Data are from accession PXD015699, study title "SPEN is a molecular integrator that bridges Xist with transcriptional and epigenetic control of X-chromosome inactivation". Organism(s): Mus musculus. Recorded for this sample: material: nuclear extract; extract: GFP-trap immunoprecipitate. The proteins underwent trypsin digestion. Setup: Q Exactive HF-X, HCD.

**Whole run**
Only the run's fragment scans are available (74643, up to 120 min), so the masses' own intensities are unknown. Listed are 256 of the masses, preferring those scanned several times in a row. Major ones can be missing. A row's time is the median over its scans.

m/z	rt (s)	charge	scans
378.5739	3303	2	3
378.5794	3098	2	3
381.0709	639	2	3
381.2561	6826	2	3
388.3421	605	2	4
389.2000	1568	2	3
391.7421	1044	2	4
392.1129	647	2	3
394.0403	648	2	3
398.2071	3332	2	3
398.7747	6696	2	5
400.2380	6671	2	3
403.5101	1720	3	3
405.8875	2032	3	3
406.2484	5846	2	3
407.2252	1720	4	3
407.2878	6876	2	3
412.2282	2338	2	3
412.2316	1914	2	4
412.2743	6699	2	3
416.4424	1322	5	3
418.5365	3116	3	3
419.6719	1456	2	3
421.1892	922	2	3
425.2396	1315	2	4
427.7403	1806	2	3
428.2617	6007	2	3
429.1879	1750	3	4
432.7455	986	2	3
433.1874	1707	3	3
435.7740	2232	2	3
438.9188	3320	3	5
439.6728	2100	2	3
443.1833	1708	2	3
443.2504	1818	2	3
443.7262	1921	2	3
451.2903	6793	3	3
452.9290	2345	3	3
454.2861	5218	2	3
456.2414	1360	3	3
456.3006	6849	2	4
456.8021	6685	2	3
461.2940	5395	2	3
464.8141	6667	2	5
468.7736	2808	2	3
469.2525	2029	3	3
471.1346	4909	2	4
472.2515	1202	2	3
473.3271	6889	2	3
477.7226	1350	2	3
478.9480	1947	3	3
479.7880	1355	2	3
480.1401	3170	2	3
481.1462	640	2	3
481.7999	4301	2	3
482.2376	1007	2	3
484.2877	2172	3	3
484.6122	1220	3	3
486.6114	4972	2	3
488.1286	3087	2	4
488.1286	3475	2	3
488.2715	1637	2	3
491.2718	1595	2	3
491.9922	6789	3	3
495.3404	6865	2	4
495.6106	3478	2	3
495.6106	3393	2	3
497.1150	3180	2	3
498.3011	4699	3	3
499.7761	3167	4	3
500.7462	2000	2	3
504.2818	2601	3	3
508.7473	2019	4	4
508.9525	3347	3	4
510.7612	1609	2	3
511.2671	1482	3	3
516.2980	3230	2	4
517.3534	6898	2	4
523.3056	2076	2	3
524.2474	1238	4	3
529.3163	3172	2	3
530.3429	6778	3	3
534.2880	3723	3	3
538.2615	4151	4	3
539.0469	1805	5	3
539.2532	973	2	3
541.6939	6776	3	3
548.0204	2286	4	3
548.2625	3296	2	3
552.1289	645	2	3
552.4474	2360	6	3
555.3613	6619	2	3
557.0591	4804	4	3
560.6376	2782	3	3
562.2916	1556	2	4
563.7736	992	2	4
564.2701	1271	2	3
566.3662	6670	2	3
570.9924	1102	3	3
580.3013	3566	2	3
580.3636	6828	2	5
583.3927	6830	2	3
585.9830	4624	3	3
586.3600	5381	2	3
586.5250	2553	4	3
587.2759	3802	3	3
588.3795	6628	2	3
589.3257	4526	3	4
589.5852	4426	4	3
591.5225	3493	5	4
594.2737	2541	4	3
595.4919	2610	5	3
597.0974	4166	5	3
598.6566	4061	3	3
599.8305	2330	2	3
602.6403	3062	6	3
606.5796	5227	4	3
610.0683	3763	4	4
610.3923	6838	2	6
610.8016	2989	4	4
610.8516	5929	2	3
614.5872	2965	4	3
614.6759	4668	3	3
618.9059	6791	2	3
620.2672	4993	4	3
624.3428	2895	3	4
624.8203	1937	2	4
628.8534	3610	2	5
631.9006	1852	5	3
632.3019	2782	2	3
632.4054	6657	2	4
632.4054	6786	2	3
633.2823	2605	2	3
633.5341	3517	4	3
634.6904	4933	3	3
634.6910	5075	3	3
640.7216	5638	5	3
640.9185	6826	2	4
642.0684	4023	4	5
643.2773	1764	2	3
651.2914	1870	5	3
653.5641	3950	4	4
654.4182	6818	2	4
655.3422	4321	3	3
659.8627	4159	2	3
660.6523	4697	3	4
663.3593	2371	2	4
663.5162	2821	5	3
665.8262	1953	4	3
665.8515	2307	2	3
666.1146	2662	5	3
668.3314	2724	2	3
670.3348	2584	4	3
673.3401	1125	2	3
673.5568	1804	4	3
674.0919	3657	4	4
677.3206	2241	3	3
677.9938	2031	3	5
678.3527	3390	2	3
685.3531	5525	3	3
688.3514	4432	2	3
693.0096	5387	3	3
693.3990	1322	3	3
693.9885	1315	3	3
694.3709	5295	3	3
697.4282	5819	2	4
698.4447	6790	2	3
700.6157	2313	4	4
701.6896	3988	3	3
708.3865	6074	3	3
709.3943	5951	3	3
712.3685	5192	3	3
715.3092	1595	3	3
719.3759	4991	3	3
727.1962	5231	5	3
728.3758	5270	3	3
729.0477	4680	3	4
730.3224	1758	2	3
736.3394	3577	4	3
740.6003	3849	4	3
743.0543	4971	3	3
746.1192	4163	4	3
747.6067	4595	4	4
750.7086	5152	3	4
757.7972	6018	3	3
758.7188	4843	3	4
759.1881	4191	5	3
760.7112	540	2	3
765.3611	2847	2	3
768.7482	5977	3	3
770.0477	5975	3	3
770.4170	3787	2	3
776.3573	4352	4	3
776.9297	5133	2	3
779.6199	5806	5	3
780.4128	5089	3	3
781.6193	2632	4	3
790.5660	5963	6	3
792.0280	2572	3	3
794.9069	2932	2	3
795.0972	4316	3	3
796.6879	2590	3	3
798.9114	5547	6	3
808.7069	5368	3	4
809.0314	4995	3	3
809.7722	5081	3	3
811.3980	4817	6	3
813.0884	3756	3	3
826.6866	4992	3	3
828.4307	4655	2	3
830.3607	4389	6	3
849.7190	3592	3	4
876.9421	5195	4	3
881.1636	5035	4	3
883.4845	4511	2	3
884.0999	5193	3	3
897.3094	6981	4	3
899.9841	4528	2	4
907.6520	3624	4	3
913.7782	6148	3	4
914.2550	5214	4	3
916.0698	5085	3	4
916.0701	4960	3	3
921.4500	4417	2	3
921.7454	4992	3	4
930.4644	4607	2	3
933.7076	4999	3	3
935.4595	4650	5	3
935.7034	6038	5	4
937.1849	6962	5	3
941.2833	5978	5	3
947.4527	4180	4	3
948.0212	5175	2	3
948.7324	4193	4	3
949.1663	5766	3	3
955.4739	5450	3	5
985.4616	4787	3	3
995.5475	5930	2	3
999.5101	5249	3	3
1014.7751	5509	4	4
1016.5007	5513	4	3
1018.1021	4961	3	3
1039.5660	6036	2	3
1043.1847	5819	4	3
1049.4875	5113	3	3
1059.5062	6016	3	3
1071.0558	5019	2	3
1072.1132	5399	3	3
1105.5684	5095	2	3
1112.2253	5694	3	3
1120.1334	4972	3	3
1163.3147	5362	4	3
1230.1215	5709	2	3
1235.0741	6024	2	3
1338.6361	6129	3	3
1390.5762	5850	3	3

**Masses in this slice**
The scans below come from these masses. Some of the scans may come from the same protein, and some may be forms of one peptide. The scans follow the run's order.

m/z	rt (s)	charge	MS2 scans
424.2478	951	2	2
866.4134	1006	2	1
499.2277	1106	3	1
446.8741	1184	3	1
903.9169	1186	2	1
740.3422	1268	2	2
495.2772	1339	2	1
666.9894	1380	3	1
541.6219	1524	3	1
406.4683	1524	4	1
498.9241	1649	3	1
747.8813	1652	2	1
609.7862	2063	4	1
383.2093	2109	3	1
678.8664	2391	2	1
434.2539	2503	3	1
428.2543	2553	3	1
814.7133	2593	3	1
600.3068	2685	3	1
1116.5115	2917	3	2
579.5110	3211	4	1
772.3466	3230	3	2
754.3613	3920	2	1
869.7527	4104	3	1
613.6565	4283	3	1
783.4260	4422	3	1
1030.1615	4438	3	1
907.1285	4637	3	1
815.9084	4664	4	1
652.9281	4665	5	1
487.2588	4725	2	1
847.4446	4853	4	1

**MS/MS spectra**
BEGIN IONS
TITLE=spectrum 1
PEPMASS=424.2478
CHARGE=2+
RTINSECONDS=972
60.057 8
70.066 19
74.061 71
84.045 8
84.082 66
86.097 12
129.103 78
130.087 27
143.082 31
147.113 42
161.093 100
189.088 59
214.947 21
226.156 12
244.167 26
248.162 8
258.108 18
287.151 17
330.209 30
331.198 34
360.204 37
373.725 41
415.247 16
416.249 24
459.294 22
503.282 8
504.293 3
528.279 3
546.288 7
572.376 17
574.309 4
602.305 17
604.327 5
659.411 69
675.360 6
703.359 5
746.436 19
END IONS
Candidates: {"TSSIKSPK": "99%"}
From: LIM domain and actin-binding protein 1 (Lima1, Q9ERG0)
Fragment matches:
ion	m/z
y1	147.11
y2	244.17
y3	331.20
y4	459.29
y5	572.38
y6	659.41
y6^2+	330.21
y7	746.44
y7^2+	373.73
b2	189.09
b6	604.33
y1-H2O	129.10
y1-NH3	130.09
y2-H2O	226.16
b3-H2O	258.11
a1	74.06
a2	161.09
precursor-H2O^2+	415.25
int SSIK	416.25
Imm-P	70.07
Imm-K-NH3	84.08
Imm-L/I	86.10

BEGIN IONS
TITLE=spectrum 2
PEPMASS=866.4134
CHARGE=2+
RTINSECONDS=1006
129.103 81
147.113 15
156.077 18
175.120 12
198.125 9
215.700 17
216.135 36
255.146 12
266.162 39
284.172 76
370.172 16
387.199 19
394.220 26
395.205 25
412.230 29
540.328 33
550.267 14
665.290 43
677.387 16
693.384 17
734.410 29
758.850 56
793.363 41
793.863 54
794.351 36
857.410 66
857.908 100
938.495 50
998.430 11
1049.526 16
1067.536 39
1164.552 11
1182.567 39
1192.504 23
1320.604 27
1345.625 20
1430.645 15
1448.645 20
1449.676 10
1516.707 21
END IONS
Candidates: {"SKGNYDEGFGHKQHK": "99%"}
From: LIM domain and actin-binding protein 1 (Lima1, Q9ERG0) (or a close relative)
Fragment matches:
ion	m/z
y1	147.11
y2	284.17
y3	412.23
y4	540.33
y5	677.39
y6	734.41
y8	938.50
y9	1067.54
y10	1182.57
y11	1345.63
y13	1516.71
y13^2+	758.85
b2	216.14
b4	387.20
b5	550.27
b6	665.29
b9	998.43
b11	1192.50
b12	1320.60
b13	1448.65
b14^2+	793.36
y1-H2O	129.10
y2-H2O	266.16
y3-H2O	394.22
y3-NH3	395.21
y9-H2O	1049.53
y10-H2O	1164.55
b2-H2O	198.13
b3-H2O	255.15
b4-NH3	370.17
b13-H2O	1430.65
precursor-H2O^2+	857.41
precursor-NH3^2+	857.91
b14^2+ isotope	793.86

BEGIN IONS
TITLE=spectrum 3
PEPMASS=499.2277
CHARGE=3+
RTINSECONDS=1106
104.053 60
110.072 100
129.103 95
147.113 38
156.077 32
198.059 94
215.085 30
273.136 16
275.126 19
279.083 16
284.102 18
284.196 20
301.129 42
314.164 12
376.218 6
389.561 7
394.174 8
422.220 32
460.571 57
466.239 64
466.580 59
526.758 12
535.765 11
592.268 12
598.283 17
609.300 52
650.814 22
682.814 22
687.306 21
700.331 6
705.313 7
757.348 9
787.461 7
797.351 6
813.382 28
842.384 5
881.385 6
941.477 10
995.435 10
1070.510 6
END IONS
Candidates: {"MM(ox)FEKGEHNQTK": "90%", "M(ox)MFEKGEHNQTK": "5%"}
From: LIM domain and actin-binding protein 1 (Lima1, Q9ERG0)
Fragment matches (top candidate):
ion	m/z
y1	147.11
y3	376.22
y5^2+	314.16
y7	813.38
y8	941.48
y9	1070.51
y9^2+	535.77
y10^2+	609.30
y11^2+	682.81
b2	279.08
y1-H2O	129.10
y9-H2O^2+	526.76
y11-CH4SO^2+	650.81
b2-CH4SO	215.09
Imm-M	104.05
Imm-H	110.07

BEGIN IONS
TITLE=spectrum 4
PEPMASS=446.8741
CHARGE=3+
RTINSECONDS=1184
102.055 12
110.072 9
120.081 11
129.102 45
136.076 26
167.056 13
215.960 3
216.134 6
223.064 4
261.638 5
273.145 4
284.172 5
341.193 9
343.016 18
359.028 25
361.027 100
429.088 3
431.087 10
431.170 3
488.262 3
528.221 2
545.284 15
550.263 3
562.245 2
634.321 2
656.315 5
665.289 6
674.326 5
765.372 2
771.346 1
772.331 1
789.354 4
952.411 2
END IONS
Relative to scan 2, this peptide measures about 393.21 Da lighter. Recurring here: scan 2's b2, b5, b6 and y2. Shifted by that mass: scan 2's y6 to 341.19 (y3 here), y8 to 545.28 (y5 here), y9 to 674.33 (y6 here), y10 to 789.35 (y7 here), y11 to 952.41 (y8 here).
Candidates: {"SKGNYDEGFGHK": "99%"}
From: LIM domain and actin-binding protein 1 (Lima1, Q9ERG0) (or a close relative)
Fragment matches:
ion	m/z
y2	284.17
y3	341.19
y4	488.26
y5	545.28
y5^2+	273.15
y6	674.33
y7	789.35
y8	952.41
y10^2+	562.25
b2	216.13
b5	550.26
b6	665.29
b10^2+	528.22
y1-H2O	129.10
y6-H2O	656.32
y7-H2O	771.35
y7-NH3	772.33
Imm-E	102.06
Imm-H	110.07
Imm-F	120.08
Imm-Y	136.08

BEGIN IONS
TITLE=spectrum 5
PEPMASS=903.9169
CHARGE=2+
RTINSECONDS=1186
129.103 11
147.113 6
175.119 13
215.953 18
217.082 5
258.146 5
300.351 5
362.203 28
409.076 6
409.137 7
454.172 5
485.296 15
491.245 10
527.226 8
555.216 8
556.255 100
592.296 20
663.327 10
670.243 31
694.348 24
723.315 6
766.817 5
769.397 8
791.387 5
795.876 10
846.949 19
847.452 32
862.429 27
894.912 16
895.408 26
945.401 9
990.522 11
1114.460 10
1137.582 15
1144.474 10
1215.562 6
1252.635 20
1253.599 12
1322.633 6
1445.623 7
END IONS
Candidates: {"SENSHDFKAQATESQK": "99%"}
From: LIM domain and actin-binding protein 1 (Lima1, Q9ERG0)
Fragment matches:
ion	m/z
y1	147.11
y3	362.20
y4	491.25
y5	592.30
y6	663.33
y7	791.39
y8	862.43
y9	990.52
y10	1137.58
y11	1252.64
y14^2+	795.88
b2	217.08
b5	555.22
b6	670.24
b8	945.40
b11	1215.56
b13	1445.62
b13^2+	723.32
y1-H2O	129.10
y2-NH3	258.15
precursor-H2O^2+	894.91
precursor-NH3^2+	895.41

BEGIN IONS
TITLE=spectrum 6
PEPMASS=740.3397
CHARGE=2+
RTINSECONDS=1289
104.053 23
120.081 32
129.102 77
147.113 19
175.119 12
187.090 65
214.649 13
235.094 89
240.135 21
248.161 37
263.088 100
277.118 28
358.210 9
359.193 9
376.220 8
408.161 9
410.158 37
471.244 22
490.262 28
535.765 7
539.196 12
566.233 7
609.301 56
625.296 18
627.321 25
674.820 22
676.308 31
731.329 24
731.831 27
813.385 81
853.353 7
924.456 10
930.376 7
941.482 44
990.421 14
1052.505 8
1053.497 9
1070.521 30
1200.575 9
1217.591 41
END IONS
Against scan 3, the neutral mass is about 16.00 Da lighter. Shared peaks include that scan's y1, y3, y7, y8, y9, y9^2+ and y10^2+. Moved by the same mass, divided by the ion's charge: that scan's b2 to 263.09, y11^2+ to 674.82.
Candidates: {"MMFEKGEHNQTK": "99%"}
From: LIM domain and actin-binding protein 1 (Lima1, Q9ERG0)
Fragment matches:
ion	m/z
y1	147.11
y2	248.16
y3	376.22
y4	490.26
y5	627.32
y7	813.39
y8	941.48
y8^2+	471.24
y9	1070.52
y9^2+	535.77
y10	1217.59
y10^2+	609.30
y11^2+	674.82
b2	263.09
b3	410.16
b4	539.20
b7	853.35
b8	990.42
y1-H2O	129.10
y3-H2O	358.21
y3-NH3	359.19
y8-NH3	924.46
y9-H2O	1052.51
y9-NH3	1053.50
y10-NH3	1200.58
a2	235.09
precursor-H2O^2+	731.33
precursor-NH3^2+	731.83
int FE	277.12
int MFE	408.16
Imm-M	104.05
Imm-F	120.08

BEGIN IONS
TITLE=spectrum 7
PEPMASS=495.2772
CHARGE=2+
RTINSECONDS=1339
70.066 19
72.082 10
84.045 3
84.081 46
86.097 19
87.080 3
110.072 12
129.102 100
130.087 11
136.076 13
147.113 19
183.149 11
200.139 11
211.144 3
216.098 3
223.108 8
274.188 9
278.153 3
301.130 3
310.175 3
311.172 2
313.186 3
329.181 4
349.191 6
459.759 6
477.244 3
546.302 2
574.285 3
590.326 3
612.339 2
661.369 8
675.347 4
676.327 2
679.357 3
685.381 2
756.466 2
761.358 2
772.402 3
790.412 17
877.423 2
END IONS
Candidates: {"AKEALQAMK": "99%"}
From: Kazrin (Kazn, Q69ZS8)
Fragment matches:
ion	m/z
y1	147.11
y2	278.15
y3	349.19
y4	477.24
y5	590.33
y6	661.37
y7	790.41
y8^2+	459.76
b2	200.14
b3	329.18
y1-H2O	129.10
y1-NH3	130.09
y7-H2O	772.40
b3-H2O	311.17
int ALQ	313.19
Imm-E-H2O	84.05
Imm-K-NH3	84.08
Imm-L/I	86.10

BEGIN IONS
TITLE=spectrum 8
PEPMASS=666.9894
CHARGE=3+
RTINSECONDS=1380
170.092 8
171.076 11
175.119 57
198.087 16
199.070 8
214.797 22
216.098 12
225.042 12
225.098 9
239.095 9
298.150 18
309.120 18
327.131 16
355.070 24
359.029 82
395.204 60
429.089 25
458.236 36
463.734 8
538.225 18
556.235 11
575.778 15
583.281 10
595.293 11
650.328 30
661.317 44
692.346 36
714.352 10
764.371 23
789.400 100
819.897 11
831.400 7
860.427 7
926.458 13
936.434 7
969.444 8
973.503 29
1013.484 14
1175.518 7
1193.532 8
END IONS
Candidates: {"QSQQTLYHSHPPHPADR": "99%"}
From: Kazrin (Kazn, Q69ZS8)
Fragment matches:
ion	m/z
y1	175.12
y4	458.24
y5	595.29
y5^2+	298.15
y6	692.35
y7	789.40
y7^2+	395.20
y8	926.46
y8^2+	463.73
y9	1013.48
y10^2+	575.78
y13^2+	764.37
b2	216.10
b14^2+	819.90
b2-H2O	198.09
b2-NH3	199.07
b3-NH3	327.13
b5-NH3	556.24
b7-H2O	831.40
b8-NH3	969.44
b10-NH3	1193.53
precursor-NH3^3+	661.32
int HS	225.10

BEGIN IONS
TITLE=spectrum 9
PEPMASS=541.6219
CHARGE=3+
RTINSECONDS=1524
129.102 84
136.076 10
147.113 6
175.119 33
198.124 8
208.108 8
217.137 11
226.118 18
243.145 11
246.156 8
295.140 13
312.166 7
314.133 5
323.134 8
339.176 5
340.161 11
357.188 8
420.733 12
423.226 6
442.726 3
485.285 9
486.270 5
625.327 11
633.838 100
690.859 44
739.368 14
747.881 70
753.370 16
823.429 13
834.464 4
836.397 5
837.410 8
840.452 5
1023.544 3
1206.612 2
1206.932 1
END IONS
Candidates: {"KNNPESLPQHFRR": "90%"}
From: LIM domain and actin-binding protein 1 (Lima1, Q9ERG0)
Fragment matches:
ion	m/z
y1	175.12
y6	840.45
y6^2+	420.73
y10^2+	633.84
y11^2+	690.86
y12^2+	747.88
b2	243.15
b3	357.19
y6-NH3	823.43
y8-NH3	1023.54
y10-NH3^2+	625.33
y12-NH3^2+	739.37
b2-NH3	226.12
b3-H2O	339.18
b3-NH3	340.16
int PES	314.13

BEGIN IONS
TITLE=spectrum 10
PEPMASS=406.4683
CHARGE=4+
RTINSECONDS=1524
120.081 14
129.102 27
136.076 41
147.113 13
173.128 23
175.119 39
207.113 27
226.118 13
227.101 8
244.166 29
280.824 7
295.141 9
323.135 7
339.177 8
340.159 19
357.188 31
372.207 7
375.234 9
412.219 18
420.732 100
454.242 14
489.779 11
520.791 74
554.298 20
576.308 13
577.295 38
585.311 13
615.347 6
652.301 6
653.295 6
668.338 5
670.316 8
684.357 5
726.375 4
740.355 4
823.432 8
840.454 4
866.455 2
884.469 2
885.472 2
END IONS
The same neutral mass as scan 9, in a different charge state and at about the same time. The peaks in common include that scan's b3, y1, y6 and y6^2+.
Candidates: {"KNNPESLPQHFRR": "99%"}
From: LIM domain and actin-binding protein 1 (Lima1, Q9ERG0)
Fragment matches:
ion	m/z
y1	175.12
y4	615.35
y5^2+	372.21
y6	840.45
y6^2+	420.73
y6^3+	280.82
y8^2+	520.79
y9^2+	585.31
b3	357.19
b4	454.24
b6	670.32
y5-NH3	726.38
y6-NH3	823.43
y6-NH3^2+	412.22
y9-H2O^2+	576.31
b2-NH3	226.12
b3-H2O	339.18
b3-NH3	340.16
b6-H2O	652.30
b6-NH3	653.30
int PE	227.10
Imm-F	120.08

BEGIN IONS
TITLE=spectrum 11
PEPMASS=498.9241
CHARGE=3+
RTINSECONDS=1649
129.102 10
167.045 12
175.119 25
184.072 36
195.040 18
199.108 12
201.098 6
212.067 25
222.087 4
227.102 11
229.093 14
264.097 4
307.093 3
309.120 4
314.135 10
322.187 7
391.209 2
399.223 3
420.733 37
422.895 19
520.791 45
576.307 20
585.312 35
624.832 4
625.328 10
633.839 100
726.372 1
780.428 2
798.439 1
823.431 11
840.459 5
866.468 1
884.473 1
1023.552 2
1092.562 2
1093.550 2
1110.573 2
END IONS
Compared with scan 9, the neutral mass is about 128.09 Da lighter. Shared peaks include scan 9's y1, y6, y6^2+ and y10^2+. Moved by the same mass: that scan's b3 to 229.09 (b2 here).
Candidates: {"NNPESLPQHFRR": "90%"}
From: LIM domain and actin-binding protein 1 (Lima1, Q9ERG0)
Fragment matches:
ion	m/z
y1	175.12
y6	840.46
y6^2+	420.73
y8^2+	520.79
y9^2+	585.31
y10^2+	633.84
y10^3+	422.90
b2	229.09
y5-NH3	726.37
y6-NH3	823.43
y8-NH3	1023.55
y9-H2O^2+	576.31
y10-H2O^2+	624.83
y10-NH3^2+	625.33
b2-NH3	212.07
b3-NH3	309.12
a2	201.10
int PE-CO	199.11
int PE	227.10
int PES	314.14

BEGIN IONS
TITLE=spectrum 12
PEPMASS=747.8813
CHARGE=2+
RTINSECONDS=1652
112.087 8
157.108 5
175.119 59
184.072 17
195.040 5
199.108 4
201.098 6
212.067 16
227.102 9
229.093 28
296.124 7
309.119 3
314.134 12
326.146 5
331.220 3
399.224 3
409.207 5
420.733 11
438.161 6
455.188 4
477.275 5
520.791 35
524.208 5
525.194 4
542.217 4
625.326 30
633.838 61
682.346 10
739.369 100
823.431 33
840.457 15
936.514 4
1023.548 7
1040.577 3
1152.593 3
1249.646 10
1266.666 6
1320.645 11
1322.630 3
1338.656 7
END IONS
Same neutral mass as scan 11, in a different charge state and at about the same time. Shared peaks include that scan's b2, y1, y6, y6^2+, y8^2+ and y10^2+.
Candidates: {"NNPESLPQHFRR": "99%"}
From: LIM domain and actin-binding protein 1 (Lima1, Q9ERG0)
Fragment matches:
ion	m/z
y1	175.12
y2	331.22
y6	840.46
y6^2+	420.73
y7^2+	477.28
y8	1040.58
y8^2+	520.79
y10	1266.67
y10^2+	633.84
b2	229.09
b3	326.15
b4	455.19
b5	542.22
b11	1320.65
y1-H2O	157.11
y6-NH3	823.43
y7-NH3	936.51
y8-NH3	1023.55
y9-NH3	1152.59
y10-NH3	1249.65
y10-NH3^2+	625.33
y11-NH3^2+	682.35
b2-NH3	212.07
b3-NH3	309.12
b4-NH3	438.16
b5-H2O	524.21
b5-NH3	525.19
a2	201.10
precursor-NH3^2+	739.37
int PE-CO	199.11
int PE	227.10
int PES-H2O	296.12
int PES	314.13
Imm-R-NH3	112.09

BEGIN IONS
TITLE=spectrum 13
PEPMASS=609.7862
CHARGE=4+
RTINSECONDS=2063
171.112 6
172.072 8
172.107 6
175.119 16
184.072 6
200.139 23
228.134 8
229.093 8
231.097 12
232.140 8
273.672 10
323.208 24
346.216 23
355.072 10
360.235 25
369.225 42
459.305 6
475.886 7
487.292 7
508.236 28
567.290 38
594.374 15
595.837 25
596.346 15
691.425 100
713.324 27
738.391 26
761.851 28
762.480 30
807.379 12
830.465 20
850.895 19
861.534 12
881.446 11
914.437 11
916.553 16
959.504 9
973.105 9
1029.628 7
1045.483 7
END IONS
Candidates: {"WEQKENVPPGPEACSVHQEGSK": "60%"}
From: LIM domain and actin-binding protein 1 (Lima1, Q9ERG0), if the peptide is right
Fragment matches:
ion	m/z
y14^2+	713.32
y14^3+	475.89
y15^2+	761.85
y15^3+	508.24
b7	914.44
Probably mixed in: KVASTLTEEGGGGGGGGGTVAPPKPPR, charge 4, m/z 609.32; its peaks: y1 175.12, y3 369.23, y5 594.37, y6 691.43, b8 830.47, y8 861.53, b9 959.50

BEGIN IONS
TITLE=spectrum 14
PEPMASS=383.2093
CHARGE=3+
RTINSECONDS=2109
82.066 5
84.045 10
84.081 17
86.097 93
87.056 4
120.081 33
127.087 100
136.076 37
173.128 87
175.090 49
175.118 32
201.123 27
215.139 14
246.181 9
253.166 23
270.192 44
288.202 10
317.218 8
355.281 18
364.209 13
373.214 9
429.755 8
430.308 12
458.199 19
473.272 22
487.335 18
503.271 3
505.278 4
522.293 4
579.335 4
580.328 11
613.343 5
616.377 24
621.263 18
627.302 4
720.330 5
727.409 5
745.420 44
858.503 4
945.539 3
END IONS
Candidates: {"AMSLEEAKIR": "99%"}
From: U3 small nucleolar RNA-associated protein 14 homolog A (Utp14a, Q640M1) (or a close relative)
Fragment matches:
ion	m/z
y1	175.12
y2	288.20
y4	487.34
y5	616.38
y6	745.42
y6^2+	373.21
y7	858.50
y7^2+	429.76
y8	945.54
y8^2+	473.27
y2-H2O	270.19
y6-H2O	727.41
y6-H2O^2+	364.21
a2	175.09
Imm-E-H2O	84.05
Imm-K-NH3	84.08
Imm-L/I	86.10

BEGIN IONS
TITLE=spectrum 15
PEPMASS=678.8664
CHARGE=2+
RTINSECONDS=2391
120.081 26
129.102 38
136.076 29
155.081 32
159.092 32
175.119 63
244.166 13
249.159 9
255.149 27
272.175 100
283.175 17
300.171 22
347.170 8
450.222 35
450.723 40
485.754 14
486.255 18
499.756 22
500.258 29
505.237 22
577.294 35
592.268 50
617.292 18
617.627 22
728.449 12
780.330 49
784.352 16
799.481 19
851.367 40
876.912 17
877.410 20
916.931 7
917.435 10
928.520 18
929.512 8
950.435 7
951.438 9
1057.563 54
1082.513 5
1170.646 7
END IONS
Candidates: {"WIEEAQLSRPK": "99%"}
From: Zinc finger protein ZIC 3 (Zic3, Q62521)
Fragment matches:
ion	m/z
y2	244.17
y7	799.48
y8	928.52
y9	1057.56
y10	1170.65
b2	300.17
y1-H2O	129.10
a2	272.18
Imm-W	159.09

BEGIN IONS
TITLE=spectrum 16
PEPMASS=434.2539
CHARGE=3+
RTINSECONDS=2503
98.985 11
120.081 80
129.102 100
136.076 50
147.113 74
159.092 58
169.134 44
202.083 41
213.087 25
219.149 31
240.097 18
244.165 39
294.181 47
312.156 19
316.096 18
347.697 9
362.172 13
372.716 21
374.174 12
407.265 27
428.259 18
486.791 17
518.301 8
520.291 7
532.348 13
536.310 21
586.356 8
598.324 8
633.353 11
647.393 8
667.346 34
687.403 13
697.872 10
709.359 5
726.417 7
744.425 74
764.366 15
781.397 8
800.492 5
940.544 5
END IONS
Candidates: {"QSLATLTKDVPK": "99%"}
From: Kazrin (Kazn, Q69ZS8)
Fragment matches:
ion	m/z
y1	147.11
y2	244.17
y5	586.36
y6	687.40
y7	800.49
y9^2+	486.79
y1-H2O	129.10
b3-NH3	312.16
b10-H2O^2+	520.29
Probably mixed in: SNMEIFK, charge 2, m/z 434.72; its peaks: b2 202.08, y2 294.18, y3 407.27, y4 536.31, y5 667.35, y6 781.40

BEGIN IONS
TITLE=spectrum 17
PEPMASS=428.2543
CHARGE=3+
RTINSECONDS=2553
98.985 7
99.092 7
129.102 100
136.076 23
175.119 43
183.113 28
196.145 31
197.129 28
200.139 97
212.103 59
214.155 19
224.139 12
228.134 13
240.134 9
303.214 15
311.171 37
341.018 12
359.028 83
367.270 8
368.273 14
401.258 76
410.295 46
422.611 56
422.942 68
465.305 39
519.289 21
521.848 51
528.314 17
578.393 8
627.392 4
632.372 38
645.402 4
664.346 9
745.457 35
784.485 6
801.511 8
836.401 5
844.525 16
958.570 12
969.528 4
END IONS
Candidates: {"NLPNVIISEKR": "99%"}
From: U3 small nucleolar RNA-associated protein 14 homolog A (Utp14a, Q640M1) (or a close relative)
Fragment matches:
ion	m/z
y1	175.12
y2	303.21
y4	519.29
y5	632.37
y6	745.46
y7	844.53
y8	958.57
y9^2+	528.31
b2	228.13
a2	200.14
int PNV	311.17

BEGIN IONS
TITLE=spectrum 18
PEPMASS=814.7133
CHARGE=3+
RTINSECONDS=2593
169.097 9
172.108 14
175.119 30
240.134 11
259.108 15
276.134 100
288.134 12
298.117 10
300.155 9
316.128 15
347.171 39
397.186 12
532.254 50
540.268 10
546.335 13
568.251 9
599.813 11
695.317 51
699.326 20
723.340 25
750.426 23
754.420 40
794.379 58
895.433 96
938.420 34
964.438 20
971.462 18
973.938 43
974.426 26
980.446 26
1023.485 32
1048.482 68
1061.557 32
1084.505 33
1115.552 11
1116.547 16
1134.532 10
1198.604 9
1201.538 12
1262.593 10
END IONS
Candidates: {"FQAP(ox)AKES(-h2o)CVECQKTVYPMER": "40%"}
From: LIM domain and actin-binding protein 1 (Lima1, Q9ERG0), if the peptide is right
Fragment matches:
ion	m/z
y1	175.12
y4	532.25
y5	695.32
y6	794.38
y7	895.43
y18^2+	1048.48
y18^3+	699.33
b2	276.13
b3	347.17
b2-NH3	259.11

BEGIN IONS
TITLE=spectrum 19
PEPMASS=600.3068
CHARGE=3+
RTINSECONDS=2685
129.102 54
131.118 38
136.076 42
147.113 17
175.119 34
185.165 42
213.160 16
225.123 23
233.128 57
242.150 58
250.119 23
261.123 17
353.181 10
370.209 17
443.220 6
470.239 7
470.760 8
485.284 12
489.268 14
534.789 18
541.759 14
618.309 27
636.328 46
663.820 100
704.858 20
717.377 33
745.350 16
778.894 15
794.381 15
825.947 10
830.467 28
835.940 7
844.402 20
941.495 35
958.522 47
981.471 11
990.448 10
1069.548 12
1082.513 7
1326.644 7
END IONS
Candidates: {"VLPYPFTHHQQFER": "99%"}
From: U3 small nucleolar RNA-associated protein 14 homolog A (Utp14a, Q640M1)
Fragment matches:
ion	m/z
y1	175.12
y6	844.40
y7	981.47
y8	1082.51
y8^2+	541.76
y10	1326.64
y10^2+	663.82
y11^2+	745.35
b2	213.16
a2	185.17
Imm-Y	136.08

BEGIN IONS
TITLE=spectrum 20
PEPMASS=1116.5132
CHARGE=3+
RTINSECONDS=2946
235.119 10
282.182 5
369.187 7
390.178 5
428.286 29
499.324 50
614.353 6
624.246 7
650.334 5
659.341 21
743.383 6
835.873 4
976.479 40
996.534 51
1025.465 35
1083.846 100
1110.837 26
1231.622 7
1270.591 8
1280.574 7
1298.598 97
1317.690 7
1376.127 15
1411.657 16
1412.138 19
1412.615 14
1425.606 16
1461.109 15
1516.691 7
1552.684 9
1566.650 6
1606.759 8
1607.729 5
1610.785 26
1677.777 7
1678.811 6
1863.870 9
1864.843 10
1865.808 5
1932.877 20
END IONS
Candidates: {"SDNEETLGRPAQPPNAGES(ph)PHSPGVEDAPIAK": "80%", "SDNEETLGRPAQPPNAGESPHS(ph)PGVEDAPIAK": "5%"}
From: LIM domain and actin-binding protein 1 (Lima1, Q9ERG0)
Fragment matches (top candidate):
ion	m/z
y4	428.29
y5	499.32
y6	614.35
y7	743.38
y10	996.53
y13	1317.69
y13^2+	659.34
y16^2+	835.87
y20^2+	1025.47
b12	1298.60
b15	1606.76
b16	1677.78
b18	1863.87
y13-H2O^2+	650.33
y20-H3PO4^2+	976.48
b12-H2O	1280.57
b19-H3PO4	1932.88
b27-H3PO4^2+	1376.13
b28-H3PO4^2+	1411.66
b30-H3PO4^2+	1516.69
precursor-H3PO4^3+	1083.85
precursor-NH3^3+	1110.84
int PH	235.12
int API	282.18

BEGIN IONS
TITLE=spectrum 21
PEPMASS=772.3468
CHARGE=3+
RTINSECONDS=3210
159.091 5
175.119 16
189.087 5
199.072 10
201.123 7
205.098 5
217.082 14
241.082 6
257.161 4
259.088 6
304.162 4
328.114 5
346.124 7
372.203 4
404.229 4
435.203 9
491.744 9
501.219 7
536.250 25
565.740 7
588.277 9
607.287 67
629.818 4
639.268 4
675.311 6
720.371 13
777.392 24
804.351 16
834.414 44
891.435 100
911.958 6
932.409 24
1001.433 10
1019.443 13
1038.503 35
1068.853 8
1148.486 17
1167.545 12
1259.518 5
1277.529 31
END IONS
Candidates: {"KGWSESEQSEEFGGGIATMER": "99%"}
From: LIM domain and actin-binding protein 1 (Lima1, Q9ERG0)
Fragment matches:
ion	m/z
y1	175.12
y2	304.16
y3	435.20
y4	536.25
y5	607.29
y6	720.37
y7	777.39
y8	834.41
y9	891.44
y10	1038.50
y11	1167.55
b3	372.20
b5	588.28
b6	675.31
b7	804.35
b8	932.41
b9	1019.44
b10	1148.49
b11	1277.53
b11^2+	639.27
b9-H2O	1001.43
b9-H2O^2+	501.22
b10-H2O^2+	565.74
b11-H2O	1259.52
int SE-CO	189.09
int SE-H2O	199.07
int FG	205.10
int SE	217.08
int ESE-H2O	328.11
int ESE	346.12
Imm-W	159.09

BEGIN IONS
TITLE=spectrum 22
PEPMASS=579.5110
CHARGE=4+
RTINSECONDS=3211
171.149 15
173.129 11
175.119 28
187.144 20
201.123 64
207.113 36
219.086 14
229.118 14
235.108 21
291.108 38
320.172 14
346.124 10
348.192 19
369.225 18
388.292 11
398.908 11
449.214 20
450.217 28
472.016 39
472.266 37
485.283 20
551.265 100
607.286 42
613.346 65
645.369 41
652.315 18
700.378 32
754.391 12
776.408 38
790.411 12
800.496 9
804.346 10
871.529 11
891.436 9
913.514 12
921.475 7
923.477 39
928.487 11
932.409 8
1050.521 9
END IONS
The same neutral mass as scan 21, at another charge and at about the same time. The peaks in common include that scan's b7, b8, y1, y5 and y9.
Candidates: {"KGWSESEQSEEFGGGIATMER": "90%"}
From: LIM domain and actin-binding protein 1 (Lima1, Q9ERG0)
Fragment matches:
ion	m/z
y1	175.12
y5	607.29
y9	891.44
b7	804.35
b8	932.41

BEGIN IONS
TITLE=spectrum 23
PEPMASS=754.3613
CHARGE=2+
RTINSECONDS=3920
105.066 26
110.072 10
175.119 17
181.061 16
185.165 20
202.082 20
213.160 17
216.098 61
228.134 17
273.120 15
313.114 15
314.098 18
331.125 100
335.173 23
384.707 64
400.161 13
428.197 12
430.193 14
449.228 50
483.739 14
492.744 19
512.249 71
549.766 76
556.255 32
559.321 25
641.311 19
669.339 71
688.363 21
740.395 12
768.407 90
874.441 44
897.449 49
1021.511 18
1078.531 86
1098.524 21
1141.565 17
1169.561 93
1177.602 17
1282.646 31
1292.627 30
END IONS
Candidates: {"SQDVGFWEGEVVR": "99%"}
From: LIM domain and actin-binding protein 1 (Lima1, Q9ERG0)
Fragment matches:
ion	m/z
y1	175.12
y5	559.32
y6	688.36
y7	874.44
y8	1021.51
y9	1078.53
y10	1177.60
y11	1292.63
b2	216.10
b3	331.13
b4	430.19
b3-H2O	313.11
b3-NH3	314.10

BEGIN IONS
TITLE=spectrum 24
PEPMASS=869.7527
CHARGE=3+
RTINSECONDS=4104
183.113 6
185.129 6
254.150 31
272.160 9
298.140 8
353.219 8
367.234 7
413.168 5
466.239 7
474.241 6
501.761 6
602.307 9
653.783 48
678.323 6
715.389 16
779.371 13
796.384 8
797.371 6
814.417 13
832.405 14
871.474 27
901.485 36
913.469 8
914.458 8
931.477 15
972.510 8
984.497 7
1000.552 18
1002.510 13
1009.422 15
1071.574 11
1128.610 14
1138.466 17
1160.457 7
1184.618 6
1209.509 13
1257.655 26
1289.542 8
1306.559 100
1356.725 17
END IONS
Candidates: {"VSTTENSLVALSVPAEDDTCNSQVK": "90%"}
From: LIM domain and actin-binding protein 1 (Lima1, Q9ERG0)
Fragment matches:
ion	m/z
y6	678.32
y7	779.37
y9	1009.42
y10	1138.47
y11	1209.51
y12	1306.56
y12^2+	653.78
b8	832.41
b9	931.48
b10	1002.51
y12-NH3	1289.54
b9-H2O	913.47
b10-H2O	984.50
b12-H2O	1184.62
int AL	185.13
int ALS-H2O	254.15
int ALS	272.16
int PAE	298.14
int PAED	413.17

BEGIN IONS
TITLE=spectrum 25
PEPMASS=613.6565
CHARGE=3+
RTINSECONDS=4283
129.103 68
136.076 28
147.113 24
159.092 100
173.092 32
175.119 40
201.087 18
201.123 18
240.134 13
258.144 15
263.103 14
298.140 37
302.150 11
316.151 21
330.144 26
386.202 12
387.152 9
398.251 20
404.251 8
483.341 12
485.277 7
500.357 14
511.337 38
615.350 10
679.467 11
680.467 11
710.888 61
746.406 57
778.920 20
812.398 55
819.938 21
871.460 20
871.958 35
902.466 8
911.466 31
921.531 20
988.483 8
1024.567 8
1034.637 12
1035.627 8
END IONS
Candidates: {"EAFAGDDVIKEFLKEK": "90%"}
From: U3 small nucleolar RNA-associated protein 14 homolog A (Utp14a, Q640M1)
Fragment matches:
ion	m/z
y1	147.11
y3	404.25
y12^2+	710.89
y13^2+	746.41
y14^2+	819.94
b2	201.09
y1-H2O	129.10
y2-H2O	258.14
b3-H2O	330.14
a2	173.09
int GDDV	387.15

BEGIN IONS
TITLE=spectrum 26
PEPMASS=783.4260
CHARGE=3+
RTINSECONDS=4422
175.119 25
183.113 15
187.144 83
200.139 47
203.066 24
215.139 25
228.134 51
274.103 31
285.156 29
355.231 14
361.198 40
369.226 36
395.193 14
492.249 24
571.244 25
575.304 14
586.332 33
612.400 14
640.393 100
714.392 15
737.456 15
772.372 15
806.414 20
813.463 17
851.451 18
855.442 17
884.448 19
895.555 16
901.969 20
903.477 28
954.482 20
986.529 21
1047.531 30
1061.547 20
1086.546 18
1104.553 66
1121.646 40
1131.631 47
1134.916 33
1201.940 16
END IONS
Candidates: {"LRIAWPPPAELGGSGSALEEGIK": "90%"}
From: LIM domain and actin-binding protein 1 (Lima1, Q9ERG0)
Fragment matches:
ion	m/z
y5	575.30
y9	903.48
y11	1047.53
y12	1104.55
y17^2+	806.41
b5	640.39
b6^2+	369.23
b10	1131.63
y12-H2O	1086.55
b14-H2O^2+	714.39
a5	612.40
int LGG	228.13
int PPAE	395.19

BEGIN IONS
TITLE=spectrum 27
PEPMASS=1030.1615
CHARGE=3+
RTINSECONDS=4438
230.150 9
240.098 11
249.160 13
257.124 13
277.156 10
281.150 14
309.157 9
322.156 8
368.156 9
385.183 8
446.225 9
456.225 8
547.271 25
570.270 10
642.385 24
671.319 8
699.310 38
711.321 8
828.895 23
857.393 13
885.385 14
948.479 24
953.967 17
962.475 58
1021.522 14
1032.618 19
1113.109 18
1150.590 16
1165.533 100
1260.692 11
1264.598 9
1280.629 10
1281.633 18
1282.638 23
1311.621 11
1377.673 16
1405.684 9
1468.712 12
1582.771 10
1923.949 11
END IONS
Candidates: {"DTTKTPSAVQTSTSHNPGLPPNFNEWYV": "90%"}
From: Zinc finger protein ZIC 3 (Zic3, Q62521)
Fragment matches:
ion	m/z
y2	281.15
y9	1165.53
b4	446.23
b5	547.27
b14	1405.68
b16^2+	828.90
b19	1923.95
b19^2+	962.48
b25^2+	1311.62
y25-NH3^2+	1377.67
b19-NH3^2+	953.97
int TK	230.15
int PPN	309.16
int PPNF	456.23
int PPNFN	570.27
int PPNFNE	699.31

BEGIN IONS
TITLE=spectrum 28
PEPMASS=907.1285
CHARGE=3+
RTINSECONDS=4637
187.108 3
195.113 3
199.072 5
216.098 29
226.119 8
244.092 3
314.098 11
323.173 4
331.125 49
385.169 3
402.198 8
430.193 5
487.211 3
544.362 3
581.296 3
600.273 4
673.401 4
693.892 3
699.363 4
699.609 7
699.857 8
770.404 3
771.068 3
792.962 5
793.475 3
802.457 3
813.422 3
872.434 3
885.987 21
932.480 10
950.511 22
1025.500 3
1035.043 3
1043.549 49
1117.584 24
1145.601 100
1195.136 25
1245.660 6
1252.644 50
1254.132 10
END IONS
Against scan 23, this peptide measures about 1211.66 Da heavier. Recurring here: that scan's b2, b3 and b4.
Candidates: {"SQDVGFWEGEVVRELSVEEQIKR": "99%"}
From: LIM domain and actin-binding protein 1 (Lima1, Q9ERG0)
Fragment matches:
ion	m/z
y4	544.36
y5	673.40
y6	802.46
y11^2+	693.89
y13^2+	792.96
y15^2+	885.99
y16^2+	950.51
y17^2+	1043.55
y19^2+	1145.60
y20^2+	1195.14
y21^2+	1252.64
b2	216.10
b3	331.13
b4	430.19
b5	487.21
y17-NH3^2+	1035.04
b2-NH3	199.07
b3-NH3	314.10
a4	402.20
int SV	187.11
int QD	244.09

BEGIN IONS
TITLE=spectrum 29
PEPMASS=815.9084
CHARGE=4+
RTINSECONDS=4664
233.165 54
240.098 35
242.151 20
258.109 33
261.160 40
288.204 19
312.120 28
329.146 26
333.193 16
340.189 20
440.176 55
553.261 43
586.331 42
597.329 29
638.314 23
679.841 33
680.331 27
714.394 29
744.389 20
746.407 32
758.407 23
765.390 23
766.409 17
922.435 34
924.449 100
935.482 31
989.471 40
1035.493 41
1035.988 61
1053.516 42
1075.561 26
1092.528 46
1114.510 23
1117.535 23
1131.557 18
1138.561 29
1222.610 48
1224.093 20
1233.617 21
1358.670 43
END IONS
Candidates: {"EAEQLVFPLEKEPSSFAPMEHVFREWK": "60%"}
From: U3 small nucleolar RNA-associated protein 14 homolog A (Utp14a, Q640M1), if the peptide is right
Fragment matches:
ion	m/z
y2	333.19
y10	1358.67
y10^2+	679.84
y15^2+	924.45
y18^2+	1117.54
y20^2+	1222.61
b3-H2O	312.12
b4-H2O	440.18
b5-H2O	553.26
int AEQ	329.15
int PLE	340.19
int PLEKE	597.33

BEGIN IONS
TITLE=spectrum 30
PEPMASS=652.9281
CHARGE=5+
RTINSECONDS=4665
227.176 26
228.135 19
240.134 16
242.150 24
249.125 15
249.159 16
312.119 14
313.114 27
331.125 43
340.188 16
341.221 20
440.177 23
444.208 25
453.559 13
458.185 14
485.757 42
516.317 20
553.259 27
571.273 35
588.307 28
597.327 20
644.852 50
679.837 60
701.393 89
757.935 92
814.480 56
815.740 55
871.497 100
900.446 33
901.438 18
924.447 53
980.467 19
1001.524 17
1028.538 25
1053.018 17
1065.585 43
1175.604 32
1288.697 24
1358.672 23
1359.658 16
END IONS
Candidates: {"EAEQLVFPLEKEPSSFAPMEHVFREWK": "60%"}
From: U3 small nucleolar RNA-associated protein 14 homolog A (Utp14a, Q640M1), if the peptide is right
Fragment matches:
ion	m/z
y7	1001.52
y10	1358.67
y10^2+	679.84
y10^3+	453.56
y15^2+	924.45
y17^2+	1053.02
b4	458.19
b5	571.27
y16-NH3^2+	980.47
b3-H2O	312.12
b4-H2O	440.18
b5-H2O	553.26
int PLE	340.19
int PLEKE	597.33
Probably mixed in: DTNLLILFKEDYFAKK, charge 3, m/z 653.36; its peaks: b3 331.13, b4 444.21, y7 900.45, y8 1028.54, y9 1175.60, y10 1288.70

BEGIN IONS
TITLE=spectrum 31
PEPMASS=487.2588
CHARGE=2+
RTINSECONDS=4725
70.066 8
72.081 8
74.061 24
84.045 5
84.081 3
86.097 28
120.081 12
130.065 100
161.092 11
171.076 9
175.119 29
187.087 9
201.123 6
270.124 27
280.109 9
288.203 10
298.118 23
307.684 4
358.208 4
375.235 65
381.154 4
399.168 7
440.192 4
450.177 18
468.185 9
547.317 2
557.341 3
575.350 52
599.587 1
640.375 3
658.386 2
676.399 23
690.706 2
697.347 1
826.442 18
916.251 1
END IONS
Candidates: {"(pyro)-QWTSLSLR": "99%"}
From: LIM domain and actin-binding protein 1 (Lima1, Q9ERG0)
Fragment matches:
ion	m/z
y1	175.12
y2	288.20
y3	375.24
y5	575.35
y6	676.40
b2	298.12
b3	399.17
y3-NH3	358.21
y5-H2O	557.34
y6-H2O	658.39
b2-H2O	280.11
b3-H2O	381.15
b4-H2O	468.19
a1	84.05
a2	270.12
int SL	201.12
Imm-T	74.06
Imm-L/I	86.10

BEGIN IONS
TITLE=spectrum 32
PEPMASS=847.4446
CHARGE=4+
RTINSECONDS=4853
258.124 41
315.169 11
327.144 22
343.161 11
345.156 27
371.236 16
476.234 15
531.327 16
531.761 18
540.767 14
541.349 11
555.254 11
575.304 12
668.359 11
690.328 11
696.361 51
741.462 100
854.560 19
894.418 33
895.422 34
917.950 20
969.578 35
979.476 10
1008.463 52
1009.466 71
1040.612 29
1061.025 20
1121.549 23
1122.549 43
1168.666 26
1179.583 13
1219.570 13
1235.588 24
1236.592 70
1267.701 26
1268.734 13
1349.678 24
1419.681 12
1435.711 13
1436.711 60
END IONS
Candidates: {"RHSLAMPGETVLNGNQEWVVQADLPLTAAIR": "90%"}
From: Kazrin (Kazn, Q69ZS8)
Fragment matches:
ion	m/z
y5	531.33
y7	741.46
y7^2+	371.24
y8	854.56
y9	969.58
y10	1040.61
y11	1168.67
b6	696.36
b9	979.48
b10^2+	540.77
b11	1179.58
b17^2+	917.95
b10-H2O^2+	531.76
Probably mixed in: AWSLNLNGFDVEEAK, charge 2, m/z 846.92; its peaks: b2 258.12, b3 345.16, y4 476.23, y5 575.30, y6 690.33, y8 894.42, y9 1008.46, y10 1121.55, y11 1235.59, y13 1435.71

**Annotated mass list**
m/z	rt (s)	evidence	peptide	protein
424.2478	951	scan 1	TSSIKSPK	Lima1
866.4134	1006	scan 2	SKGNYDEGFGHKQHK	Lima1 (or a close relative)
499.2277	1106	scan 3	MM(ox)FEKGEHNQTK (site uncertain)	Lima1
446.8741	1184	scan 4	SKGNYDEGFGHK	Lima1 (or a close relative)
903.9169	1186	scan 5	SENSHDFKAQATESQK	Lima1
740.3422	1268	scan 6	MMFEKGEHNQTK	Lima1
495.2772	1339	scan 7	AKEALQAMK	Kazn
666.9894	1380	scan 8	QSQQTLYHSHPPHPADR	Kazn
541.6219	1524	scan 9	KNNPESLPQHFRR	Lima1
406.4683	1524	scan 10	KNNPESLPQHFRR	Lima1
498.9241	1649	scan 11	NNPESLPQHFRR	Lima1
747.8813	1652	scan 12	NNPESLPQHFRR	Lima1
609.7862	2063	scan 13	WEQKENVPPGPEACSVHQEGSK (uncertain)	Lima1, if the peptide is right
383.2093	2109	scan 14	AMSLEEAKIR	Utp14a (or a close relative)
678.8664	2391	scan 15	WIEEAQLSRPK	Zic3
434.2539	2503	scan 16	QSLATLTKDVPK	Kazn
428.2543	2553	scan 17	NLPNVIISEKR	Utp14a (or a close relative)
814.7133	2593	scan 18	FQAP(ox)AKES(-h2o)CVECQKTVYPMER (only a guess)	Lima1, if the peptide is right
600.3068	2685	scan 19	VLPYPFTHHQQFER	Utp14a
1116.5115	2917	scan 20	SDNEETLGRPAQPPNAGES(ph)PHSPGVEDAPIAK (site uncertain)	Lima1
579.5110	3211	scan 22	KGWSESEQSEEFGGGIATMER	Lima1
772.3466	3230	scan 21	KGWSESEQSEEFGGGIATMER	Lima1
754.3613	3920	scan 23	SQDVGFWEGEVVR	Lima1
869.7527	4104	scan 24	VSTTENSLVALSVPAEDDTCNSQVK	Lima1
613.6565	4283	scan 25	EAFAGDDVIKEFLKEK	Utp14a
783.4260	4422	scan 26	LRIAWPPPAELGGSGSALEEGIK	Lima1
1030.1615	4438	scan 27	DTTKTPSAVQTSTSHNPGLPPNFNEWYV	Zic3
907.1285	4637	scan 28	SQDVGFWEGEVVRELSVEEQIKR	Lima1
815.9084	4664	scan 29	EAEQLVFPLEKEPSSFAPMEHVFREWK (uncertain)	Utp14a, if the peptide is right
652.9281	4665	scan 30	EAEQLVFPLEKEPSSFAPMEHVFREWK (uncertain)	Utp14a, if the peptide is right
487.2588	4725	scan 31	(pyro)-QWTSLSLR	Lima1
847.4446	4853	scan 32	RHSLAMPGETVLNGNQEWVVQADLPLTAAIR	Kazn

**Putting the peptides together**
- Scans 1, 2, 3, 4, 5, 6, 9, 10, 11, 12, 20, 21, 22, 23, 24, 26, 28 and 31: 14 peptides of LIM domain and actin-binding protein 1 (Lima1, Q9ERG0). These scans cover residues 10-17, 54-66, 145-160, 199-210, 323-347, 446-460, 467-498, 526-548, 597-604, 612-632 and 720-742 of its 753 residues. 2 of the peptides could also come from a close relative. Scans 13 and 18 may belong here too.
- Scans 7, 8, 16 and 32: 4 peptides of Kazrin (Kazn, Q69ZS8). These scans cover residues 139-147 and 250-309 of its 779 residues.
- Scans 14, 17, 19 and 25: 4 peptides of U3 small nucleolar RNA-associated protein 14 homolog A (Utp14a, Q640M1). These scans cover residues 214-223, 594-609, 660-670 and 681-694 of its 767 residues. 2 of the peptides could also come from a close relative. Scans 29 and 30 may belong here too.
- Scans 15 and 27: 2 peptides of Zinc finger protein ZIC 3 (Zic3, Q62521). These scans cover residues 254-264 and 439-466 of its 466 residues.